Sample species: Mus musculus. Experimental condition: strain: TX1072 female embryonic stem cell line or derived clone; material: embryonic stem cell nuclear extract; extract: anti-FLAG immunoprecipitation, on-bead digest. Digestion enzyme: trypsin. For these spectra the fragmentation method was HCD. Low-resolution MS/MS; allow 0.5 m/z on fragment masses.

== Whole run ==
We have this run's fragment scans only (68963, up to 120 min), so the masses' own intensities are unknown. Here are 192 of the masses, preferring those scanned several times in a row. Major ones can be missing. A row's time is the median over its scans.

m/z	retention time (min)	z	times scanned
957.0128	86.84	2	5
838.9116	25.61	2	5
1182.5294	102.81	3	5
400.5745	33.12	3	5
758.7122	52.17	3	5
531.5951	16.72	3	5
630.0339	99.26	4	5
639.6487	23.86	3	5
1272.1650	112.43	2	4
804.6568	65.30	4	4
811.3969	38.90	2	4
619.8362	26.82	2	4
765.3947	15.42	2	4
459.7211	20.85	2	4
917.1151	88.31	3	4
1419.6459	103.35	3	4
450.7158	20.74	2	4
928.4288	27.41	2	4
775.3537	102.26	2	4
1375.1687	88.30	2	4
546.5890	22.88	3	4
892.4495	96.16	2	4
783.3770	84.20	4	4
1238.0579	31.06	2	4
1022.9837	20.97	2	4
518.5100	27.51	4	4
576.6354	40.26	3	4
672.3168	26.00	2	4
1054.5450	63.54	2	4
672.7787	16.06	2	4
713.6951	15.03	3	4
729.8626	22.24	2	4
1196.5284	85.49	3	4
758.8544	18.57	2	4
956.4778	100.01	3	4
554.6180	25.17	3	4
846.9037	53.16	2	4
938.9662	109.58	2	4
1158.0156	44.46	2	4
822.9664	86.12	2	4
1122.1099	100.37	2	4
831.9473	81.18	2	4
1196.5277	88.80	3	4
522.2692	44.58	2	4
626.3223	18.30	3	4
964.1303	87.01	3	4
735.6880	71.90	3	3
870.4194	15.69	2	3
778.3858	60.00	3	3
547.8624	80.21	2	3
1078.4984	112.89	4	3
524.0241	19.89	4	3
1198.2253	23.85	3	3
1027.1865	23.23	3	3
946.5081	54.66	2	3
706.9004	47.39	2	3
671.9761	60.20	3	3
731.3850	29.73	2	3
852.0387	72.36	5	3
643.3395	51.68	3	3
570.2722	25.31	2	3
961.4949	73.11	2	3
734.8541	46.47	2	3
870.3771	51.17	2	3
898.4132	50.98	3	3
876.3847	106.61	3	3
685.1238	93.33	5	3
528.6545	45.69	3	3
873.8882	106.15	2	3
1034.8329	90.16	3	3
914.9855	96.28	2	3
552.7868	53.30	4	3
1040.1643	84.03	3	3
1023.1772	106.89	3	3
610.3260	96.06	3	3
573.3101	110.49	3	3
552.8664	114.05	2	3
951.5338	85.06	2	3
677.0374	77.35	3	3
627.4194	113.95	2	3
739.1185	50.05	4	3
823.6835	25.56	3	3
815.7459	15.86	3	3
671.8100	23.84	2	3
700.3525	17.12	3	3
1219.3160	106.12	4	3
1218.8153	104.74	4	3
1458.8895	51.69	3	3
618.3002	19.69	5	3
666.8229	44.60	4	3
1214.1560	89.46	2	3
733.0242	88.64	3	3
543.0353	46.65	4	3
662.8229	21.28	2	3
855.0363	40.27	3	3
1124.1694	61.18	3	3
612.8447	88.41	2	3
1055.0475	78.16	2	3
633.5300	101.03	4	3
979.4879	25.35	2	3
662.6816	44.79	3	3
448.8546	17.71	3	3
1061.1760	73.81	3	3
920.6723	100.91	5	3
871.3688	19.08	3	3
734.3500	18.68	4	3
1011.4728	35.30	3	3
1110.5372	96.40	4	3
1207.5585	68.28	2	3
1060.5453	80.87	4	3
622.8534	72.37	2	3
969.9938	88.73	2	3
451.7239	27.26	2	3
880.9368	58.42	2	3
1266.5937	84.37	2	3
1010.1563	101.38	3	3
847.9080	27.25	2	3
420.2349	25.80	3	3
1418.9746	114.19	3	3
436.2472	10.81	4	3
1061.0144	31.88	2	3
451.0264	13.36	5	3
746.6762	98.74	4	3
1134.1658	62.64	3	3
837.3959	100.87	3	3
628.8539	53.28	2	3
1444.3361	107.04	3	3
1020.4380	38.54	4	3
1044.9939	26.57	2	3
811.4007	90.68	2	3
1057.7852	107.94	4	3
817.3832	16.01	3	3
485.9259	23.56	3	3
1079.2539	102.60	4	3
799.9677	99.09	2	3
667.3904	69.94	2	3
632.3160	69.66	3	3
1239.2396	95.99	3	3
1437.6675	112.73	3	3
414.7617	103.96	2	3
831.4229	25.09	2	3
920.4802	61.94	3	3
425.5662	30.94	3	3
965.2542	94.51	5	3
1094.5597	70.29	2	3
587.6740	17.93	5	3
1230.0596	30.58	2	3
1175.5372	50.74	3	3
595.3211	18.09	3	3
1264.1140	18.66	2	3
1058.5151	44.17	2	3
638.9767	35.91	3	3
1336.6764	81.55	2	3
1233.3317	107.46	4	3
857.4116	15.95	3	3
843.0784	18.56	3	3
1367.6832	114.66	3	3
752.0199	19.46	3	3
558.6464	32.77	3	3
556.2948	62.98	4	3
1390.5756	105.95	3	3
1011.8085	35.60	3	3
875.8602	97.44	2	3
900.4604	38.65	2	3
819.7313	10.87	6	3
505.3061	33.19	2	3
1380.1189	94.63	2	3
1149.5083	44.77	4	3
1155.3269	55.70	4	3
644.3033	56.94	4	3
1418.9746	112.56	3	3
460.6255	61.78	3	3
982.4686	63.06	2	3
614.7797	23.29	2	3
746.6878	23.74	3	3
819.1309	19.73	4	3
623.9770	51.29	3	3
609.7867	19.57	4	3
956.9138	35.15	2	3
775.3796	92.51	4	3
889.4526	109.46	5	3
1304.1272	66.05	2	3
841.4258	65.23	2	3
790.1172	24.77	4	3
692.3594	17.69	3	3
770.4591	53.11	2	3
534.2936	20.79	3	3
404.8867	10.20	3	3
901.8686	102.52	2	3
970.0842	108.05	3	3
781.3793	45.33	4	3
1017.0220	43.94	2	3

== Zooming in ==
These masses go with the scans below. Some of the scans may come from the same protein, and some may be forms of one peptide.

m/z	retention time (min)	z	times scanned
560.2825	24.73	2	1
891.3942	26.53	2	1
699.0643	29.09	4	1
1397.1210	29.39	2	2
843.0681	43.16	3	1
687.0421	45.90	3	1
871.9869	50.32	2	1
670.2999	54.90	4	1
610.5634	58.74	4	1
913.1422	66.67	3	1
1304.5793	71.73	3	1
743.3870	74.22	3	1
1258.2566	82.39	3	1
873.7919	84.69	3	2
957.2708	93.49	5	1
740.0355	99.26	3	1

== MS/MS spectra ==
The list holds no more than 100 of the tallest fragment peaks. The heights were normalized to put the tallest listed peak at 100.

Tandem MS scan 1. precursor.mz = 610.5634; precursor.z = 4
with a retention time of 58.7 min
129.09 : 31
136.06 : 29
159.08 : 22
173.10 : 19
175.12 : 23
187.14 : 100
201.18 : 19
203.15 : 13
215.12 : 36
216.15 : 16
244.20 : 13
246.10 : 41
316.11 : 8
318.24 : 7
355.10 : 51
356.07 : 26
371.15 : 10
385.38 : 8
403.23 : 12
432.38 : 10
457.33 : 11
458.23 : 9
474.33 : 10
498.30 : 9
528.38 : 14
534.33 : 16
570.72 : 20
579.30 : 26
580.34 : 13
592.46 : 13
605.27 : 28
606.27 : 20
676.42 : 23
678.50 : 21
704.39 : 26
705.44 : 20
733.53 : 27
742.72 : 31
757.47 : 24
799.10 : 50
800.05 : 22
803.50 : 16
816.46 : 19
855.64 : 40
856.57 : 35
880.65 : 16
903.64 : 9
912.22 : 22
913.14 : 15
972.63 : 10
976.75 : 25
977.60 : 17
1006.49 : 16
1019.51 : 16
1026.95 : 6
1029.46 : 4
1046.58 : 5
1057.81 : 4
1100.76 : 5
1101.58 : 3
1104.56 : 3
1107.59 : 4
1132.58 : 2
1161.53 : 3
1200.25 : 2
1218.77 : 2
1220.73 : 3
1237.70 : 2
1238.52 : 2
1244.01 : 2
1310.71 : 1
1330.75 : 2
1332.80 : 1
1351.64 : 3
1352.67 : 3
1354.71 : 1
Peak annotations: y1 175.12, a2 187.14, b2 215.12, y2 246.10, b4-18 371.15, y4-17 457.33, y4 474.33, y15^3 570.72, y12^2 676.42, y13^2 733.53, y20^3 742.72, y14^2 799.10, y15^2 855.64, y16^2 912.22, y9 972.63, y17^2 976.75, y10 1100.76, y10 isotope 1101.58, y11-17 1220.73, y11 1237.70, y11 isotope 1238.52, y12 1351.64, y12 isotope 1352.67
What it could be:
  DVSSVELLMNNHQGIKAEIDAR - 99%
Source protein: Spectrin beta chain, non-erythrocytic 1 (Sptbn1, Q62261)

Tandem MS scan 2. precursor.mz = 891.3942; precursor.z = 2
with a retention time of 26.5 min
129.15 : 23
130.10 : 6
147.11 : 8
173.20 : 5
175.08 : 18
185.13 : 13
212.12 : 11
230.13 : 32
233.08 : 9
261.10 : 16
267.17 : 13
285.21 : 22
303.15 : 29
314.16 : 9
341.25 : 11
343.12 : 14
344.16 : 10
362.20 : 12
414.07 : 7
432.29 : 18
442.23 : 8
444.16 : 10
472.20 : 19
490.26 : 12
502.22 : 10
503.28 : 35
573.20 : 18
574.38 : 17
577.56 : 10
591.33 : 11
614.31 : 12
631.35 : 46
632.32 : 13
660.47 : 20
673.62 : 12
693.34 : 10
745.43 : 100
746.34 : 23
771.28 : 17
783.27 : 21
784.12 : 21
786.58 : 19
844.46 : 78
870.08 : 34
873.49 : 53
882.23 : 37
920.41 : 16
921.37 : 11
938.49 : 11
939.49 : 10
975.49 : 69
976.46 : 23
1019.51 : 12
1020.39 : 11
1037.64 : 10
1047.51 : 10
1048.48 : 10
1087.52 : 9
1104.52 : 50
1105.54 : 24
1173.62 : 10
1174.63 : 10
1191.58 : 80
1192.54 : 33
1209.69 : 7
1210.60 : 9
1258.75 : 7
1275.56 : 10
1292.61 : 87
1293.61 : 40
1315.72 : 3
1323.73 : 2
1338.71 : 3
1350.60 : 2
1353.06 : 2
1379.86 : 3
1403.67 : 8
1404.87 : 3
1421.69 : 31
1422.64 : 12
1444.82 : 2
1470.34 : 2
Peak annotations: b2 129.15, y1 175.08, b3-18 212.12, b3 230.13, y2-18 285.21, y2 303.15, b4-18 343.12, y3 432.29, b5-18 472.20, b5 490.26, y4 503.28, b6-18 573.20, b6 591.33, y6-17 614.31, y6 631.35, y6 isotope 632.32, y7 745.43, y7 isotope 746.34, y8 844.46, parent-18^2 882.23, b9-18 920.41, b9-18 isotope 921.37, b9 938.49, y9 975.49, y9 isotope 976.46, b10-18 1019.51, y10-17 1087.52, y10 1104.52, y10 isotope 1105.54, y11 1191.58, y11 isotope 1192.54, y12-17 1275.56, y12 1292.61, y12 isotope 1293.61, b14 1350.60, y13-18 1403.67, y13-18 isotope 1404.87, y13 1421.69, y13 isotope 1422.64
What it could be:
  AGTMETSEMVNGAAEQR - 99%
Source protein: Spectrin beta chain, non-erythrocytic 1 (Sptbn1, Q62261)

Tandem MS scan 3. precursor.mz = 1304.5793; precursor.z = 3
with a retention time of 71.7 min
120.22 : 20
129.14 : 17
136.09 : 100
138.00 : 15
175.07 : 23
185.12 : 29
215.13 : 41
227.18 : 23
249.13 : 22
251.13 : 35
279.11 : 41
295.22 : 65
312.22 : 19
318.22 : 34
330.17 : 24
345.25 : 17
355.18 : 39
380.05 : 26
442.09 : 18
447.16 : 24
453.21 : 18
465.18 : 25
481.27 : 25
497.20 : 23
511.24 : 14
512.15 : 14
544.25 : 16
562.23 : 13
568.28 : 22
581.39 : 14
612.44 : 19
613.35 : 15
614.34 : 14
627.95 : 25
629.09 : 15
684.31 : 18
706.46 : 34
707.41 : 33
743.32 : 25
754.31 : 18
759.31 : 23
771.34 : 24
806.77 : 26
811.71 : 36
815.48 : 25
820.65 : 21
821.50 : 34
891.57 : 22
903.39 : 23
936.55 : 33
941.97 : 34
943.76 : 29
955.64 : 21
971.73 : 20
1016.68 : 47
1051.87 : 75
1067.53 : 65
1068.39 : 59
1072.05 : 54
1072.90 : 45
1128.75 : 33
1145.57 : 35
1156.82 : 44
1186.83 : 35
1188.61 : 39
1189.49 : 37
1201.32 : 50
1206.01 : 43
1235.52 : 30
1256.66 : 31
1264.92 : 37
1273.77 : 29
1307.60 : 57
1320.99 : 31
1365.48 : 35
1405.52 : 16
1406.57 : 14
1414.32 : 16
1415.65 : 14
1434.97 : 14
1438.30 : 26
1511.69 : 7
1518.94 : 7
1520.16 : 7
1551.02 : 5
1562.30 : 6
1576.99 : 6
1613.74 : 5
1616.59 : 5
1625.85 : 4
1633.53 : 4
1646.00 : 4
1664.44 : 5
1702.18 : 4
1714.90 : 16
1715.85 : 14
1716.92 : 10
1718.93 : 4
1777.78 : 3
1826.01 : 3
Peak annotations: immonium F 120.22, immonium Y 136.09, a2 215.13, y2 295.22, b3-18 312.22, b3 330.17, y4 511.24, y5 612.44, b6 684.31, a7 or b15^2 743.32, b7-17 754.31, y6 759.31, b7 771.34, b30^3 1051.87, b25^2 1264.92, y12 1511.69, b29^2 1518.94, b30^2 1576.99
What it could be:
  ELSPEQSTAGKPSDGSSALDRASQEDETYDFTTDYI with an M+1 precursor - 90%
Source protein: Guanine nucleotide-binding protein-like 3 (Gnl3, Q8CI11)

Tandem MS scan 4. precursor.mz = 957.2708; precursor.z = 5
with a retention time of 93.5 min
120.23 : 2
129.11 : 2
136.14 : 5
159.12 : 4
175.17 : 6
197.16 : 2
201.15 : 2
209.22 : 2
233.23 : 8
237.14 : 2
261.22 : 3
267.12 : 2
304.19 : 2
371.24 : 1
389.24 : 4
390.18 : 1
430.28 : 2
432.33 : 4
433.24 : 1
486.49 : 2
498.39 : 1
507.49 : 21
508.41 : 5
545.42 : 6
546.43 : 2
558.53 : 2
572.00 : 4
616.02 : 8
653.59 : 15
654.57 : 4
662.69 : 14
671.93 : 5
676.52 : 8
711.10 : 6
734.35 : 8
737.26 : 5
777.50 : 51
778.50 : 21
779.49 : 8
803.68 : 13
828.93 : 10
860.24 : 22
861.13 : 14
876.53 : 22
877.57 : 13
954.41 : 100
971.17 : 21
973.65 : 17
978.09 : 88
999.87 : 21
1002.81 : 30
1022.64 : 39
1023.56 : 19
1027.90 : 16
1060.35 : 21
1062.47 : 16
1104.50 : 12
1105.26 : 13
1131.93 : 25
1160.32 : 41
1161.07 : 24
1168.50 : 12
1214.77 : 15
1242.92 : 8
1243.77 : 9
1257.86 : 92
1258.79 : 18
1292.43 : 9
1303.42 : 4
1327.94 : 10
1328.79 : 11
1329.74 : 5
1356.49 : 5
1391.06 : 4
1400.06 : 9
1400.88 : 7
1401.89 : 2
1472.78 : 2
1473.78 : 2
Peak annotations: immonium Y 136.14, immonium W 159.12, y1 175.17, a2 233.23, b2 261.22, y2 304.19, b3 389.24, b3 isotope 390.18, y3 432.33, y3 isotope 433.24, y8^2 507.49, y4 545.42, y4 isotope 546.43, y9^2 572.00, b10^2 616.02, y10^2 653.59, y5 676.52, y11^2 711.10, y6 777.50, y6 isotope 778.50, y13^2 803.68, b20^3 828.93, y14^2 860.24, y7 876.53, y7 isotope 877.57, y26^3 999.87, b26^3 1022.64, y28^3 1104.50, b30^3 1160.32, b20^2 1242.92, b21^2 1292.43, b22^2 1327.94, b23^2 1356.49, b24^2 1400.06, b12 1472.78, b12 isotope 1473.78
What it could be:
  LFQLNREVDDLEQWIAEREVVAGSHELGQDYEHVTMLQER - 99%
Source protein: Spectrin beta chain, non-erythrocytic 1 (Sptbn1, Q62261)

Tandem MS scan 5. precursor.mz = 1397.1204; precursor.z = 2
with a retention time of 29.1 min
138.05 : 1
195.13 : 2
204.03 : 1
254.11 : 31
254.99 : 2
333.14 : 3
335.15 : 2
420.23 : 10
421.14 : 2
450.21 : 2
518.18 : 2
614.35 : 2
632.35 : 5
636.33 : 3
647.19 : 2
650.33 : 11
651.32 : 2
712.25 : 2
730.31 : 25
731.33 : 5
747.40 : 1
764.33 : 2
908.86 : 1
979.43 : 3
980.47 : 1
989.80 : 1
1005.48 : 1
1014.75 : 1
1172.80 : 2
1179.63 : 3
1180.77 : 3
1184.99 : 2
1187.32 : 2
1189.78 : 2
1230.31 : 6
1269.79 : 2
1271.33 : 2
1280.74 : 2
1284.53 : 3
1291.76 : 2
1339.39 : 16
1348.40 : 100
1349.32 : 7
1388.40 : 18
Peak annotations: no ion series assigned
What it could be: unidentified

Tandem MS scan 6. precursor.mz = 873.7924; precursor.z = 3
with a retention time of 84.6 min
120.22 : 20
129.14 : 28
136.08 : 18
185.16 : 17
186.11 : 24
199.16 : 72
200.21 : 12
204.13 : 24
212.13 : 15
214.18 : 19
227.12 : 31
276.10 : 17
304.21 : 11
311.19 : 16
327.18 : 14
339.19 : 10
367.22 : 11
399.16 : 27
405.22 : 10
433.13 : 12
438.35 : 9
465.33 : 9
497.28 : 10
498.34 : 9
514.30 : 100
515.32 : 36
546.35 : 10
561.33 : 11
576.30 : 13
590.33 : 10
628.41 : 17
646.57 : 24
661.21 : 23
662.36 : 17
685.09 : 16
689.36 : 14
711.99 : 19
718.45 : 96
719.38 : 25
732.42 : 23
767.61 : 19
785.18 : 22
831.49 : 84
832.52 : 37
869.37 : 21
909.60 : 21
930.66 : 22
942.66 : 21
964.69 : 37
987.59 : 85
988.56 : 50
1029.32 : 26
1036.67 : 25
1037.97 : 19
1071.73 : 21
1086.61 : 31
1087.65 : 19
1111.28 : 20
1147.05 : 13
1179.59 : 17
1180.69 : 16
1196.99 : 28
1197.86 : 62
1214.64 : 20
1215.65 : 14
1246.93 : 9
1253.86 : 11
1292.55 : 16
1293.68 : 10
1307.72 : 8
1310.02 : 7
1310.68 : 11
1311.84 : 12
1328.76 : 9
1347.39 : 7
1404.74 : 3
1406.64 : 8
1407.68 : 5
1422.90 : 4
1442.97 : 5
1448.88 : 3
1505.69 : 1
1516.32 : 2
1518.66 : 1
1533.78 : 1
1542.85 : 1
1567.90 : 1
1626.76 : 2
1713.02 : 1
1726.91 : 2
Peak annotations: immonium F 120.22, y1-18 129.14, y2-18 186.11, a2 199.16, y2 204.13, b2 227.12, b4 or y4-18 399.16, y5-17 497.28, y5 514.30, y5 isotope 515.32, b5 546.35, y7 718.45, y7 isotope 719.38, b14^2 767.61, y8 831.49, y8 isotope 832.52, y18^2 909.60, y9 930.66, b18-18^2 942.66, y19-18^2 964.69, y10 987.59, y10 isotope 988.56, y20^2 1037.97, y11 1086.61, y11 isotope 1087.65, y21^2 1111.28, y23^2 1196.99, y12 1214.64, y12 isotope 1215.65, y24^2 1253.86, b12 1292.55, b12 isotope 1293.68, y14 1442.97, b14 1533.78
What it could be:
  LLGDFQQSCGKDIQVGVIGFPNVGK - 99%
Source protein: Guanine nucleotide-binding protein-like 3 (Gnl3, Q8CI11)

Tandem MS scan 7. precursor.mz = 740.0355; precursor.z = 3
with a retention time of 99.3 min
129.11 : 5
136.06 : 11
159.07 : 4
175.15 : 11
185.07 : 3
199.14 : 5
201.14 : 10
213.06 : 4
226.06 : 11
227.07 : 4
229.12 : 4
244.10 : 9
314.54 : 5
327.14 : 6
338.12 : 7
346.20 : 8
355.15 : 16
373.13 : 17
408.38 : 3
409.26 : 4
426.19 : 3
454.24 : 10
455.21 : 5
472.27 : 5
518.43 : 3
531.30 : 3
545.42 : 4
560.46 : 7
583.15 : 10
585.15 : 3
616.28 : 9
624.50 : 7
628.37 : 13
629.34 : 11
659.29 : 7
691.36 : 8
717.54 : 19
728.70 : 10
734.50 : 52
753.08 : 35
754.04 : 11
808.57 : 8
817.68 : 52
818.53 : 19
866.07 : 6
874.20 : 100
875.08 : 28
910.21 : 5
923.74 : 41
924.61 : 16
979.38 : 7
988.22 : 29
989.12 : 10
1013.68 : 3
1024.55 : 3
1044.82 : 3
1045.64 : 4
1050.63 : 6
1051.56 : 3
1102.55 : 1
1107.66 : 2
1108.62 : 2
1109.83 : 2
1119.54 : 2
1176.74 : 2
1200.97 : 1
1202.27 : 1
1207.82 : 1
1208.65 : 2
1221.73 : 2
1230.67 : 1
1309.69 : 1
Peak annotations: immonium W 159.07, y1 175.15, b2-18 226.06, b2 244.10, y6^2 346.20, b3-18 355.15, b3 373.13, b4-18 454.24, b4 472.27, y10^2 560.46, y15^3 583.15, y16^3 616.28, y11^2 624.50, y6 691.36, y12^2 717.54, y13^2 753.08, y14-18^2 808.57, y14^2 817.68, y15^2 874.20, y16^2 923.74, y17^2 988.22, b18-18^2 1013.68, y10 1119.54
What it could be:
  ENEVLEAWKSLLDACEGRR - 99%
Source protein: Spectrin beta chain, non-erythrocytic 1 (Sptbn1, Q62261)

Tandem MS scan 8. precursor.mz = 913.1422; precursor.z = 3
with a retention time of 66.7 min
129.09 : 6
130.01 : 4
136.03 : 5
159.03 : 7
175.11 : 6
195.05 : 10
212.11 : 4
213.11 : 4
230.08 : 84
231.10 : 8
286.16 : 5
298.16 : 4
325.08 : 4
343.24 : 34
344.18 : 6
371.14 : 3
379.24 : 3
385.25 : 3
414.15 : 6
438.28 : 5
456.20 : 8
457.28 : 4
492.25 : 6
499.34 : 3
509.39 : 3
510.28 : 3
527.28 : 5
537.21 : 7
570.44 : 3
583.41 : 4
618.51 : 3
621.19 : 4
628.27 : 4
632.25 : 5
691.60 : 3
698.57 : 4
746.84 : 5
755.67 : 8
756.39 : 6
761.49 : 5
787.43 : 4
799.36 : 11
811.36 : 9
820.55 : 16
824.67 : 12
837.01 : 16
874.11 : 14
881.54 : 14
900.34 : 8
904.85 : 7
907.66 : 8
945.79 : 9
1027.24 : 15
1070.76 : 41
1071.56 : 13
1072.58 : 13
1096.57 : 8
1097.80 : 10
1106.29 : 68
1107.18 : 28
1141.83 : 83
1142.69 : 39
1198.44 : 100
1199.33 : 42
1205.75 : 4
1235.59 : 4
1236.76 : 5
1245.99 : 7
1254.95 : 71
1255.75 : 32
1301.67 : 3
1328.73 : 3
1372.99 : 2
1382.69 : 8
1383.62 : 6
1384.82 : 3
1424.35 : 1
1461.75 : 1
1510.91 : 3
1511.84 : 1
Peak annotations: immonium Y 136.03, y1 175.11, b2-18 212.11, b2-17 213.11, b2 230.08, b3 343.24, y3 379.24, b4-18 438.28, y4 492.25, a5 499.34, b5-18 509.39, b5-17 510.28, b5 527.28, y10^2 618.51, y12^2 or y19-18^3 755.67, y20^3 799.36, y7 820.55, y13^2 or b14-18^2 824.67, y21^3 837.01, y15^2 945.79, y16^2 1027.24, y17^2 1070.76, y18-17^2 1097.80, y18^2 1106.29, y19^2 1141.83, y20^2 1198.44, y10 1235.59, y21^2 1254.95, y11 1382.69, y11 isotope 1383.62, y12 1510.91, y12 isotope 1511.84
What it could be:
  TQILAASYELHKFYHDAKEIFGR - 99%
Source protein: Spectrin beta chain, non-erythrocytic 1 (Sptbn1, Q62261)

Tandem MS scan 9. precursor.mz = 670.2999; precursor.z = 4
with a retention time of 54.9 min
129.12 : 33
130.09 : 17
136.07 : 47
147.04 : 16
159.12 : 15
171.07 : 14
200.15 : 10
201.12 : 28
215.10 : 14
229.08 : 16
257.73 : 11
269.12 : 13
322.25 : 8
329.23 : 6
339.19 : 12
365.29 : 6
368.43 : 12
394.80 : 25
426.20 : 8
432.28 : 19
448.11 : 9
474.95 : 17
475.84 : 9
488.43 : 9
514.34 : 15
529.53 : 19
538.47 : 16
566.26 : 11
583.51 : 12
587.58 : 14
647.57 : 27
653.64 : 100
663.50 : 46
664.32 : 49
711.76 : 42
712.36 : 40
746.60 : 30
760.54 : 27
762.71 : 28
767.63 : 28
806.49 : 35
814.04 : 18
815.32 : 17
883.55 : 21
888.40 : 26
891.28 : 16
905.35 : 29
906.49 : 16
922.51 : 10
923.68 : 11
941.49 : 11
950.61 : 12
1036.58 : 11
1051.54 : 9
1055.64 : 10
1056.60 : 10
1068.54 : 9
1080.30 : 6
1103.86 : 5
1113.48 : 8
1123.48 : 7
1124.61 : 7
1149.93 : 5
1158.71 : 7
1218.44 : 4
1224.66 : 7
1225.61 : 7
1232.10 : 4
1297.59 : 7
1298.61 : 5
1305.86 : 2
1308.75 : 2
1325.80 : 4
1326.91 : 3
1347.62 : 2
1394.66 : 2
Peak annotations: y1-18 129.12, immonium Y 136.07, y1 147.04, y2-18 200.15, y2-17 201.12, b2 269.12, y3 365.29, y6^2 368.43, b3 432.28, y12^2 663.50, y13^2 711.76, y14^2 762.71, y15^2 814.04, b7 888.40, y9 1036.58, b8 1051.54, y11 1224.66, y12 1325.80, y12 isotope 1326.91
What it could be:
  MHYPMVEYCTPTTSGEDVRDFAK with an M+1 precursor - 99%
Source protein: Dystrophin (Dmd, P11531)

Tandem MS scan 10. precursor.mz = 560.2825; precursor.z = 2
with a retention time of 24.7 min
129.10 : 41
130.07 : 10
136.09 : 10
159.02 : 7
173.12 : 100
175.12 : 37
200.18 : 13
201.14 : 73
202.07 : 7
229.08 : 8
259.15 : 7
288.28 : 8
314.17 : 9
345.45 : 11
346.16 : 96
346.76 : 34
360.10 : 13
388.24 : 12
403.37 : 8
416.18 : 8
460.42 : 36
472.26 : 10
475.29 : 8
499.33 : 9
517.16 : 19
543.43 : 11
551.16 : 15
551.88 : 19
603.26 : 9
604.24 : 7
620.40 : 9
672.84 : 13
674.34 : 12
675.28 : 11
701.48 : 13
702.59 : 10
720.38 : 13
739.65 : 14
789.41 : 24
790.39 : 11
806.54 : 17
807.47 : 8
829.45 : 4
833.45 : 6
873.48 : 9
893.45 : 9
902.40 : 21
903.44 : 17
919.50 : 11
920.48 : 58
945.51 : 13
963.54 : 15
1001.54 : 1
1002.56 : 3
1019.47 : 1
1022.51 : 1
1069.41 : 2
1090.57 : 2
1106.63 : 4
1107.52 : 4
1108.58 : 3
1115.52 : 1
Peak annotations: a2 173.12, y1 175.12, b2 201.14, b3 314.17, y6^2 346.16, y3 388.24, y8^2 460.42, y4-18 499.33, y4 517.16, parent-18^2 551.16, b6 603.26, y5 620.40, y6-17 674.34, b8 789.41, b8 isotope 790.39, y7 806.54, y7 isotope 807.47, y8-17 902.40, y8 919.50, b9 945.51
What it could be:
  SLLDACEGRR - 99%
Source protein: Spectrin beta chain, non-erythrocytic 1 (Sptbn1, Q62261)

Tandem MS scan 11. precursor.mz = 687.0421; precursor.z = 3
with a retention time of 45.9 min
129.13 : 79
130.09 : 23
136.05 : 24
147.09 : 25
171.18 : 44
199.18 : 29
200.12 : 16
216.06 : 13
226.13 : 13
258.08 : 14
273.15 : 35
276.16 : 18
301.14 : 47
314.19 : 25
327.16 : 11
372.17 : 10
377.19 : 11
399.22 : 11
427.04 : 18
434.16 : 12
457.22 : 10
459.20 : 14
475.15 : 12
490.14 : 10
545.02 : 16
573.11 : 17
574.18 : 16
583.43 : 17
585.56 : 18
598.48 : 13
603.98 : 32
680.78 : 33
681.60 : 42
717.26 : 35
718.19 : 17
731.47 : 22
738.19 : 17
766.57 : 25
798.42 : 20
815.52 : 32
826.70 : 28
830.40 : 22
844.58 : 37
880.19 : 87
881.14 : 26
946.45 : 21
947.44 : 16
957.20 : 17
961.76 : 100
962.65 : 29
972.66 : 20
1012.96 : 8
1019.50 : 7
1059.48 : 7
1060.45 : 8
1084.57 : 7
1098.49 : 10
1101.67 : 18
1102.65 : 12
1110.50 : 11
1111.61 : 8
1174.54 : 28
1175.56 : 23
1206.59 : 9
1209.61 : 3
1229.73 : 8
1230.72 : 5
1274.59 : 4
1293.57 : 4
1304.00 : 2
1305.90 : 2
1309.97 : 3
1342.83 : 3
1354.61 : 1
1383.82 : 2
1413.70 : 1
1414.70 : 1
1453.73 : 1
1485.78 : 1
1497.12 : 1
Peak annotations: y1-18 129.13, immonium Y 136.05, y1 147.09, y2-18 258.08, a2 273.15, y2 276.16, b2 301.14, b3 372.17, y3 377.19, b4 459.20, b6 717.26, b6 isotope 718.19, y6 731.47, b7 830.40, y7 844.58, y15^2 880.19, b16^2 957.20, y16^2 961.76, y8 972.66, a9 1059.48, y9-17 1084.57, y9 1101.67, y9 isotope 1102.65, y10 1229.73, y10 isotope 1230.72, y11 1342.83
What it could be:
  HYASEEIKEKLLQLTEK - 99%
Source protein: Spectrin beta chain, non-erythrocytic 1 (Sptbn1, Q62261)

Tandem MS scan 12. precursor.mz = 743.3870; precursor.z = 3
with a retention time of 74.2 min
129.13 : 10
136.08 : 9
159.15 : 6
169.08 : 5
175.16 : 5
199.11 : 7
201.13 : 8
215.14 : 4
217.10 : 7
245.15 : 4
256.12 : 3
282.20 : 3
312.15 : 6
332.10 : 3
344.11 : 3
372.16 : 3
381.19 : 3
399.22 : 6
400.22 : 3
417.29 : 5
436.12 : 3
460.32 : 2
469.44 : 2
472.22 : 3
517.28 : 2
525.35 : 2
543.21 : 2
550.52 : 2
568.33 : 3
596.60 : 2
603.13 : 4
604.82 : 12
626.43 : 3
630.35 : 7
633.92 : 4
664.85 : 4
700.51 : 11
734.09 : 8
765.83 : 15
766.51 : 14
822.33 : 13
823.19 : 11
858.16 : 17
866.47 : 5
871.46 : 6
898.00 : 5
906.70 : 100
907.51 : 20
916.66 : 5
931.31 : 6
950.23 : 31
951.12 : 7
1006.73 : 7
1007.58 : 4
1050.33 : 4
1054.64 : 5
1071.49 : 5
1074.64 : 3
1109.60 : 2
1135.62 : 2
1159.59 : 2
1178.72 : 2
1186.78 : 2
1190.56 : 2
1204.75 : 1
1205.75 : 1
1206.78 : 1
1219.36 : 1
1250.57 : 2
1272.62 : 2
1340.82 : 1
Peak annotations: y1 175.16, b2-18 199.11, b2 217.10, b3-18 312.15, b4-18 399.22, b4 417.29, y16^3 604.82, y11^2 664.85, y12^2 or y19^3 700.51, y13^2 765.83, y14^2 822.33, y15^2 858.16, y7 871.46, y16^2 906.70, y17^2 950.23, y18^2 1006.73, y19^2 1050.33, b11-18 1109.60
What it could be:
  ESLSPAIMAQVTEAIQNNRR - 99%
Source protein: Spermatogenesis- and oogenesis-specific basic helix-loop-helix-containing protein 2 (Sohlh2, Q9D489)

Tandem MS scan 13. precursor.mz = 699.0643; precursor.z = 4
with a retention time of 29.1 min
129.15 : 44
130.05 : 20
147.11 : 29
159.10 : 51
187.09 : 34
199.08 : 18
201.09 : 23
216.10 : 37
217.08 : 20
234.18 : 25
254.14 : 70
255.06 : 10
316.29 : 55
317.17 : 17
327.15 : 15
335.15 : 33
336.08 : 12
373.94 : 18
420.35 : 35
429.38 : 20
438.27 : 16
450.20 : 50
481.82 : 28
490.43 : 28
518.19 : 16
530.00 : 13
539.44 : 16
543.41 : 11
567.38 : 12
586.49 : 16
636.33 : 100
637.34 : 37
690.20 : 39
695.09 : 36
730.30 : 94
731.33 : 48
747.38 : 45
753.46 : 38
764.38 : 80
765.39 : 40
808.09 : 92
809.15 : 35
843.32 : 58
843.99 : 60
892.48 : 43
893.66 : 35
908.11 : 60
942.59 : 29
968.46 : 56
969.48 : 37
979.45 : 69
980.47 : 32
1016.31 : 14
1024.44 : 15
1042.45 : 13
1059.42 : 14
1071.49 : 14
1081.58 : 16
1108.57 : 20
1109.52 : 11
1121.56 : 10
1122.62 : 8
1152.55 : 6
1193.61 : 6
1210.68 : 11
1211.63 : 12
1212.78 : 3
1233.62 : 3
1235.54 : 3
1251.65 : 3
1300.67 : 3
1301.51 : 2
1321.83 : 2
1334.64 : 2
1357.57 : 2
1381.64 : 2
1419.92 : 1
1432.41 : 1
Peak annotations: a1 or y1-18 129.15, y1 147.11, immonium W 159.10, y2 234.18, b2 254.14, y3 335.15, y4 450.20, y8^2 490.43, b4 518.19, b11-98^2 586.49, y5 636.33, y5 isotope 637.34, b6 730.30, b6 isotope 731.33, y6-17 747.38, y6 764.38, y6 isotope 765.39, b14^2 808.09, b15^2 or b8-98 843.32, y7 892.48, b16^2 908.11, b17-18^2 942.59, y8 979.45, y8 isotope 980.47, b9-18 1024.44, b9 1042.45, y9 1108.57, y9 isotope 1109.52, b10-18 1152.55, b11-18 1251.65
What it could be:
  RPPS[Phospho]PDPNTKVSEEAESQQWDTSK - 98%
Source protein: Spectrin beta chain, non-erythrocytic 1 (Sptbn1, Q62261)

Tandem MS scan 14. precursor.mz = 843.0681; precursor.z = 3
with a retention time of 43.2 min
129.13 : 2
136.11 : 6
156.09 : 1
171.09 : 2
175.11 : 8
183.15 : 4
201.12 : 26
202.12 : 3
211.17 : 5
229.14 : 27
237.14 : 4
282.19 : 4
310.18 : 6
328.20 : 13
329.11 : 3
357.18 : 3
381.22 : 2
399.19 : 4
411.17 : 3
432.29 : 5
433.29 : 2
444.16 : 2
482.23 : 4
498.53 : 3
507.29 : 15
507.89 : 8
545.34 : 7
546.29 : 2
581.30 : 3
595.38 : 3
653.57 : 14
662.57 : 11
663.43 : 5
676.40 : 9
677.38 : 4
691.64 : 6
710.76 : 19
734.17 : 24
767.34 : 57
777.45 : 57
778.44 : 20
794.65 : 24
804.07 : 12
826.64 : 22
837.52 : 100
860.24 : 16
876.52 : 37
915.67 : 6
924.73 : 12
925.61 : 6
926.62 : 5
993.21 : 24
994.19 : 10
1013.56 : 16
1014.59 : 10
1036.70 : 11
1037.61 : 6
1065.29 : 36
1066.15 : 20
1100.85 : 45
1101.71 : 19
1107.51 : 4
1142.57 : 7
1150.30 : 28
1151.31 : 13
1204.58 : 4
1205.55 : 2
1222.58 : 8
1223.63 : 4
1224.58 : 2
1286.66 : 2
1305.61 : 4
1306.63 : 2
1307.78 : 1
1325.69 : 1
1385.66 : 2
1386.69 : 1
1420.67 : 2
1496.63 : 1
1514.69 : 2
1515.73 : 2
Against scan 4, this peptide measures about 2255.14 Da lighter. The peaks in common include that scan's y4, y5, y6, y7, y8^2, y10^2, y11^2 and y14^2.
Peak annotations: immonium Y 136.11, y1 175.11, a2 201.12, b2-18 211.17, b2 229.14, b3-18 310.18, b3 328.20, b4-18 381.22, b4 399.19, y3 432.29, y3 isotope 433.29, y8^2 507.29, y4 545.34, y4 isotope 546.29, y10^2 653.57, y16^3 662.57, y5 676.40, y5 isotope 677.38, y11^2 710.76, y19^3 734.17, y20^3 767.34, y6 777.45, y6 isotope 778.44, b15^2 826.64, parent-18^3 837.52, y14^2 860.24, y7 876.52, y15^2 924.73, y16^2 993.21, y8 1013.56, y8 isotope 1014.59, y17^2 1036.70, y18^2 1065.29, y19^2 1100.85, b11 1107.51, y9 1142.57, y20^2 1150.30, b12-18 1204.58, b12 1222.58, b12 isotope 1223.63, y10 1305.61, y10 isotope 1306.63, b13 1385.66, b13 isotope 1386.69, y11 1420.67, b14 1514.69, b14 isotope 1515.73
What it could be:
  EVVAGSHELGQDYEHVTMLQER - 99%
Source protein: Spectrin beta chain, non-erythrocytic 1 (Sptbn1, Q62261)

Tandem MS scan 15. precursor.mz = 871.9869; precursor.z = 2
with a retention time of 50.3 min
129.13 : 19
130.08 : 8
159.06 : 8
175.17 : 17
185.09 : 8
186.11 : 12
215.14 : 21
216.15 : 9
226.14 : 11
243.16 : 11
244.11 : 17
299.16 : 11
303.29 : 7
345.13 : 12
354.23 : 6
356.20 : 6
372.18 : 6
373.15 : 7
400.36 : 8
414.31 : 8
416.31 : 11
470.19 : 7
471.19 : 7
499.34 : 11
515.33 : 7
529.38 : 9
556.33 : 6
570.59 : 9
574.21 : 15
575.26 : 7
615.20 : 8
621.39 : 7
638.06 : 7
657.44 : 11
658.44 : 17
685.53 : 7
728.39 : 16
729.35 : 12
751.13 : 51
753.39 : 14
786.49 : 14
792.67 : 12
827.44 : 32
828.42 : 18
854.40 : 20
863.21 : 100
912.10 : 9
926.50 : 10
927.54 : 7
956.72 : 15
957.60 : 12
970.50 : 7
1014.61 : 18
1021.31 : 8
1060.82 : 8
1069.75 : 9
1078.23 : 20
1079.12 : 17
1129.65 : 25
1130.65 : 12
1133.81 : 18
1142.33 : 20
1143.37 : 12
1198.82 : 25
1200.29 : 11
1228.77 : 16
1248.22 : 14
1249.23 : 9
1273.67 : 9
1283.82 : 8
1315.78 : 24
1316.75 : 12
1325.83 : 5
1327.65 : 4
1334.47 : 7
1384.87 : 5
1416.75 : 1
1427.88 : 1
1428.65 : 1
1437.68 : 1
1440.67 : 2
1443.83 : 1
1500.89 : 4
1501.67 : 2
Peak annotations: y1 175.17, a2 215.14, b2-17 226.14, b2 243.16, y2 303.29, a4 400.36, y3 416.31, b5 515.33, y4 529.38, y9-18^2 556.33, y5 657.44, y11^2 658.44, y13^2 751.13, y6 786.49, parent-18^2 863.21, y8 1014.61, y9 1129.65, y9 isotope 1130.65, y10 1228.77, y11 1315.78, y11 isotope 1316.75, b12 1327.65, b13 1440.67, y12 1443.83, y13 1500.89
What it could be:
  EIGQSVDEVEKLIKR - 99%
Source protein: Spectrin beta chain, non-erythrocytic 1 (Sptbn1, Q62261)

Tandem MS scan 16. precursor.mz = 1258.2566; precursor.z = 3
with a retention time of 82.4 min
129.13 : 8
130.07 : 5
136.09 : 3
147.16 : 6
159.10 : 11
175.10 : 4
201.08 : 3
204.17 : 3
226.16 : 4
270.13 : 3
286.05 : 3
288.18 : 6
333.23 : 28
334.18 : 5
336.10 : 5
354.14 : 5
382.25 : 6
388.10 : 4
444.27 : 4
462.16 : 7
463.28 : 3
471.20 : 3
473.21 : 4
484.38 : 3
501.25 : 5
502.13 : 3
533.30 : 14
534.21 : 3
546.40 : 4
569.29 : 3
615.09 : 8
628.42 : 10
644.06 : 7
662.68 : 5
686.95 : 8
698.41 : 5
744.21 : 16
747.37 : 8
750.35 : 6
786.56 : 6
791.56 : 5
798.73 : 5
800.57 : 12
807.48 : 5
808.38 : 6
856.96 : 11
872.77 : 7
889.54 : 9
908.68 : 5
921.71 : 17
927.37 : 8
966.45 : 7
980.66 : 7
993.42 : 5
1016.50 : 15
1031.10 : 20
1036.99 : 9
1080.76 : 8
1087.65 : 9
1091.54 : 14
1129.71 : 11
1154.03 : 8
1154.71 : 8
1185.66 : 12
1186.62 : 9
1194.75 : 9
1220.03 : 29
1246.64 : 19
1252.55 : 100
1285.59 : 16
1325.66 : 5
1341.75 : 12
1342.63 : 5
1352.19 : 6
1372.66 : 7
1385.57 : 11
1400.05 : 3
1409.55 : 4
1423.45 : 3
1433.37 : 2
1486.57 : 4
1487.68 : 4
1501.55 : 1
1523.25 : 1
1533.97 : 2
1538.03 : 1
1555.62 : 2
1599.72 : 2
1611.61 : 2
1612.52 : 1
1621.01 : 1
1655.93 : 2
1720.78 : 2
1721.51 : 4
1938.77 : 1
Peak annotations: y1-18 129.13, y1 147.16, immonium W 159.10, y2 333.23, b4 388.10, y3-18 444.27, y3 462.16, a5 473.21, b5 501.25, y4 533.30, y4 isotope 534.21, y10^2 546.40, y11^2 or y17^3 615.09, y5-18 628.42, y13^2 686.95, y14^2 744.21, y6 747.37, b14^2 750.35, y15^2 800.57, y16^2 856.96, y8 889.54, y17^2 921.71, b18^2 966.45, b19^2 1031.10, b20^2 1087.65, y10 1091.54, b11 or y22-18^2 1185.66, y22^2 1194.75, y34^3 1220.03, parent-18^3 1252.55, y12 1285.59, b25^2 1341.75, y25^2 1352.19, y13 1372.66, b13 or b26^2 1385.57, y14 1486.57, y14 isotope 1487.68, y15 1599.72
What it could be:
  DTGNIGQERVDTVNN[Deamidated]MADELINSGHSDAATIAEWK - 40%
  DTGNIGQERVDTVNNMADELINSGHSDAATIAEWK with an M+1 precursor - 25%
  DTGNIGQERVDTVN[Deamidated]NMADELINSGHSDAATIAEWK - 5%
Source protein: Spectrin beta chain, non-erythrocytic 1 (Sptbn1, Q62261), if the peptide is right

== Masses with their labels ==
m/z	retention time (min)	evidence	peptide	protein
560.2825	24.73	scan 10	SLLDACEGRR	Sptbn1
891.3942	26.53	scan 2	AGTMETSEMVNGAAEQR	Sptbn1
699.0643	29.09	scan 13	RPPS[Phospho]PDPNTKVSEEAESQQWDTSK	Sptbn1
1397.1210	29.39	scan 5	no label	-
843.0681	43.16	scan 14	EVVAGSHELGQDYEHVTMLQER	Sptbn1
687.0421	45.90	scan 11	HYASEEIKEKLLQLTEK	Sptbn1
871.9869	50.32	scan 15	EIGQSVDEVEKLIKR	Sptbn1
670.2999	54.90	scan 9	MHYPMVEYCTPTTSGEDVRDFAK with an M+1 precursor	Dmd
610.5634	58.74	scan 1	DVSSVELLMNNHQGIKAEIDAR	Sptbn1
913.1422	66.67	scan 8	TQILAASYELHKFYHDAKEIFGR	Sptbn1
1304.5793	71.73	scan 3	ELSPEQSTAGKPSDGSSALDRASQEDETYDFTTDYI with an M+1 precursor	Gnl3
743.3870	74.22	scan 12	ESLSPAIMAQVTEAIQNNRR	Sohlh2
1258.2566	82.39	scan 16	DTGNIGQERVDTVNN[Deamidated]MADELINSGHSDAATIAEWK (only a guess)	Sptbn1, if the peptide is right
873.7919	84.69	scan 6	LLGDFQQSCGKDIQVGVIGFPNVGK	Gnl3
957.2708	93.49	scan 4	LFQLNREVDDLEQWIAEREVVAGSHELGQDYEHVTMLQER	Sptbn1
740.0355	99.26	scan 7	ENEVLEAWKSLLDACEGRR	Sptbn1

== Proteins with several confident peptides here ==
- Scans 1, 2, 4, 7, 8, 10, 11, 13, 14 and 15: 10 peptides of Spectrin beta chain, non-erythrocytic 1 (Sptbn1, Q62261). These scans cover residues 1700-1739, 1798-1820, 1886-1904, 1942-1963, 1982-1998, 2044-2058, 2099-2122 and 2141-2157 of its 2363 residues. Scan 16 may belong here too.
- Scans 3 and 6: 2 peptides of Guanine nucleotide-binding protein-like 3 (Gnl3, Q8CI11). These scans cover residues 238-262 and 503-538 of its 538 residues.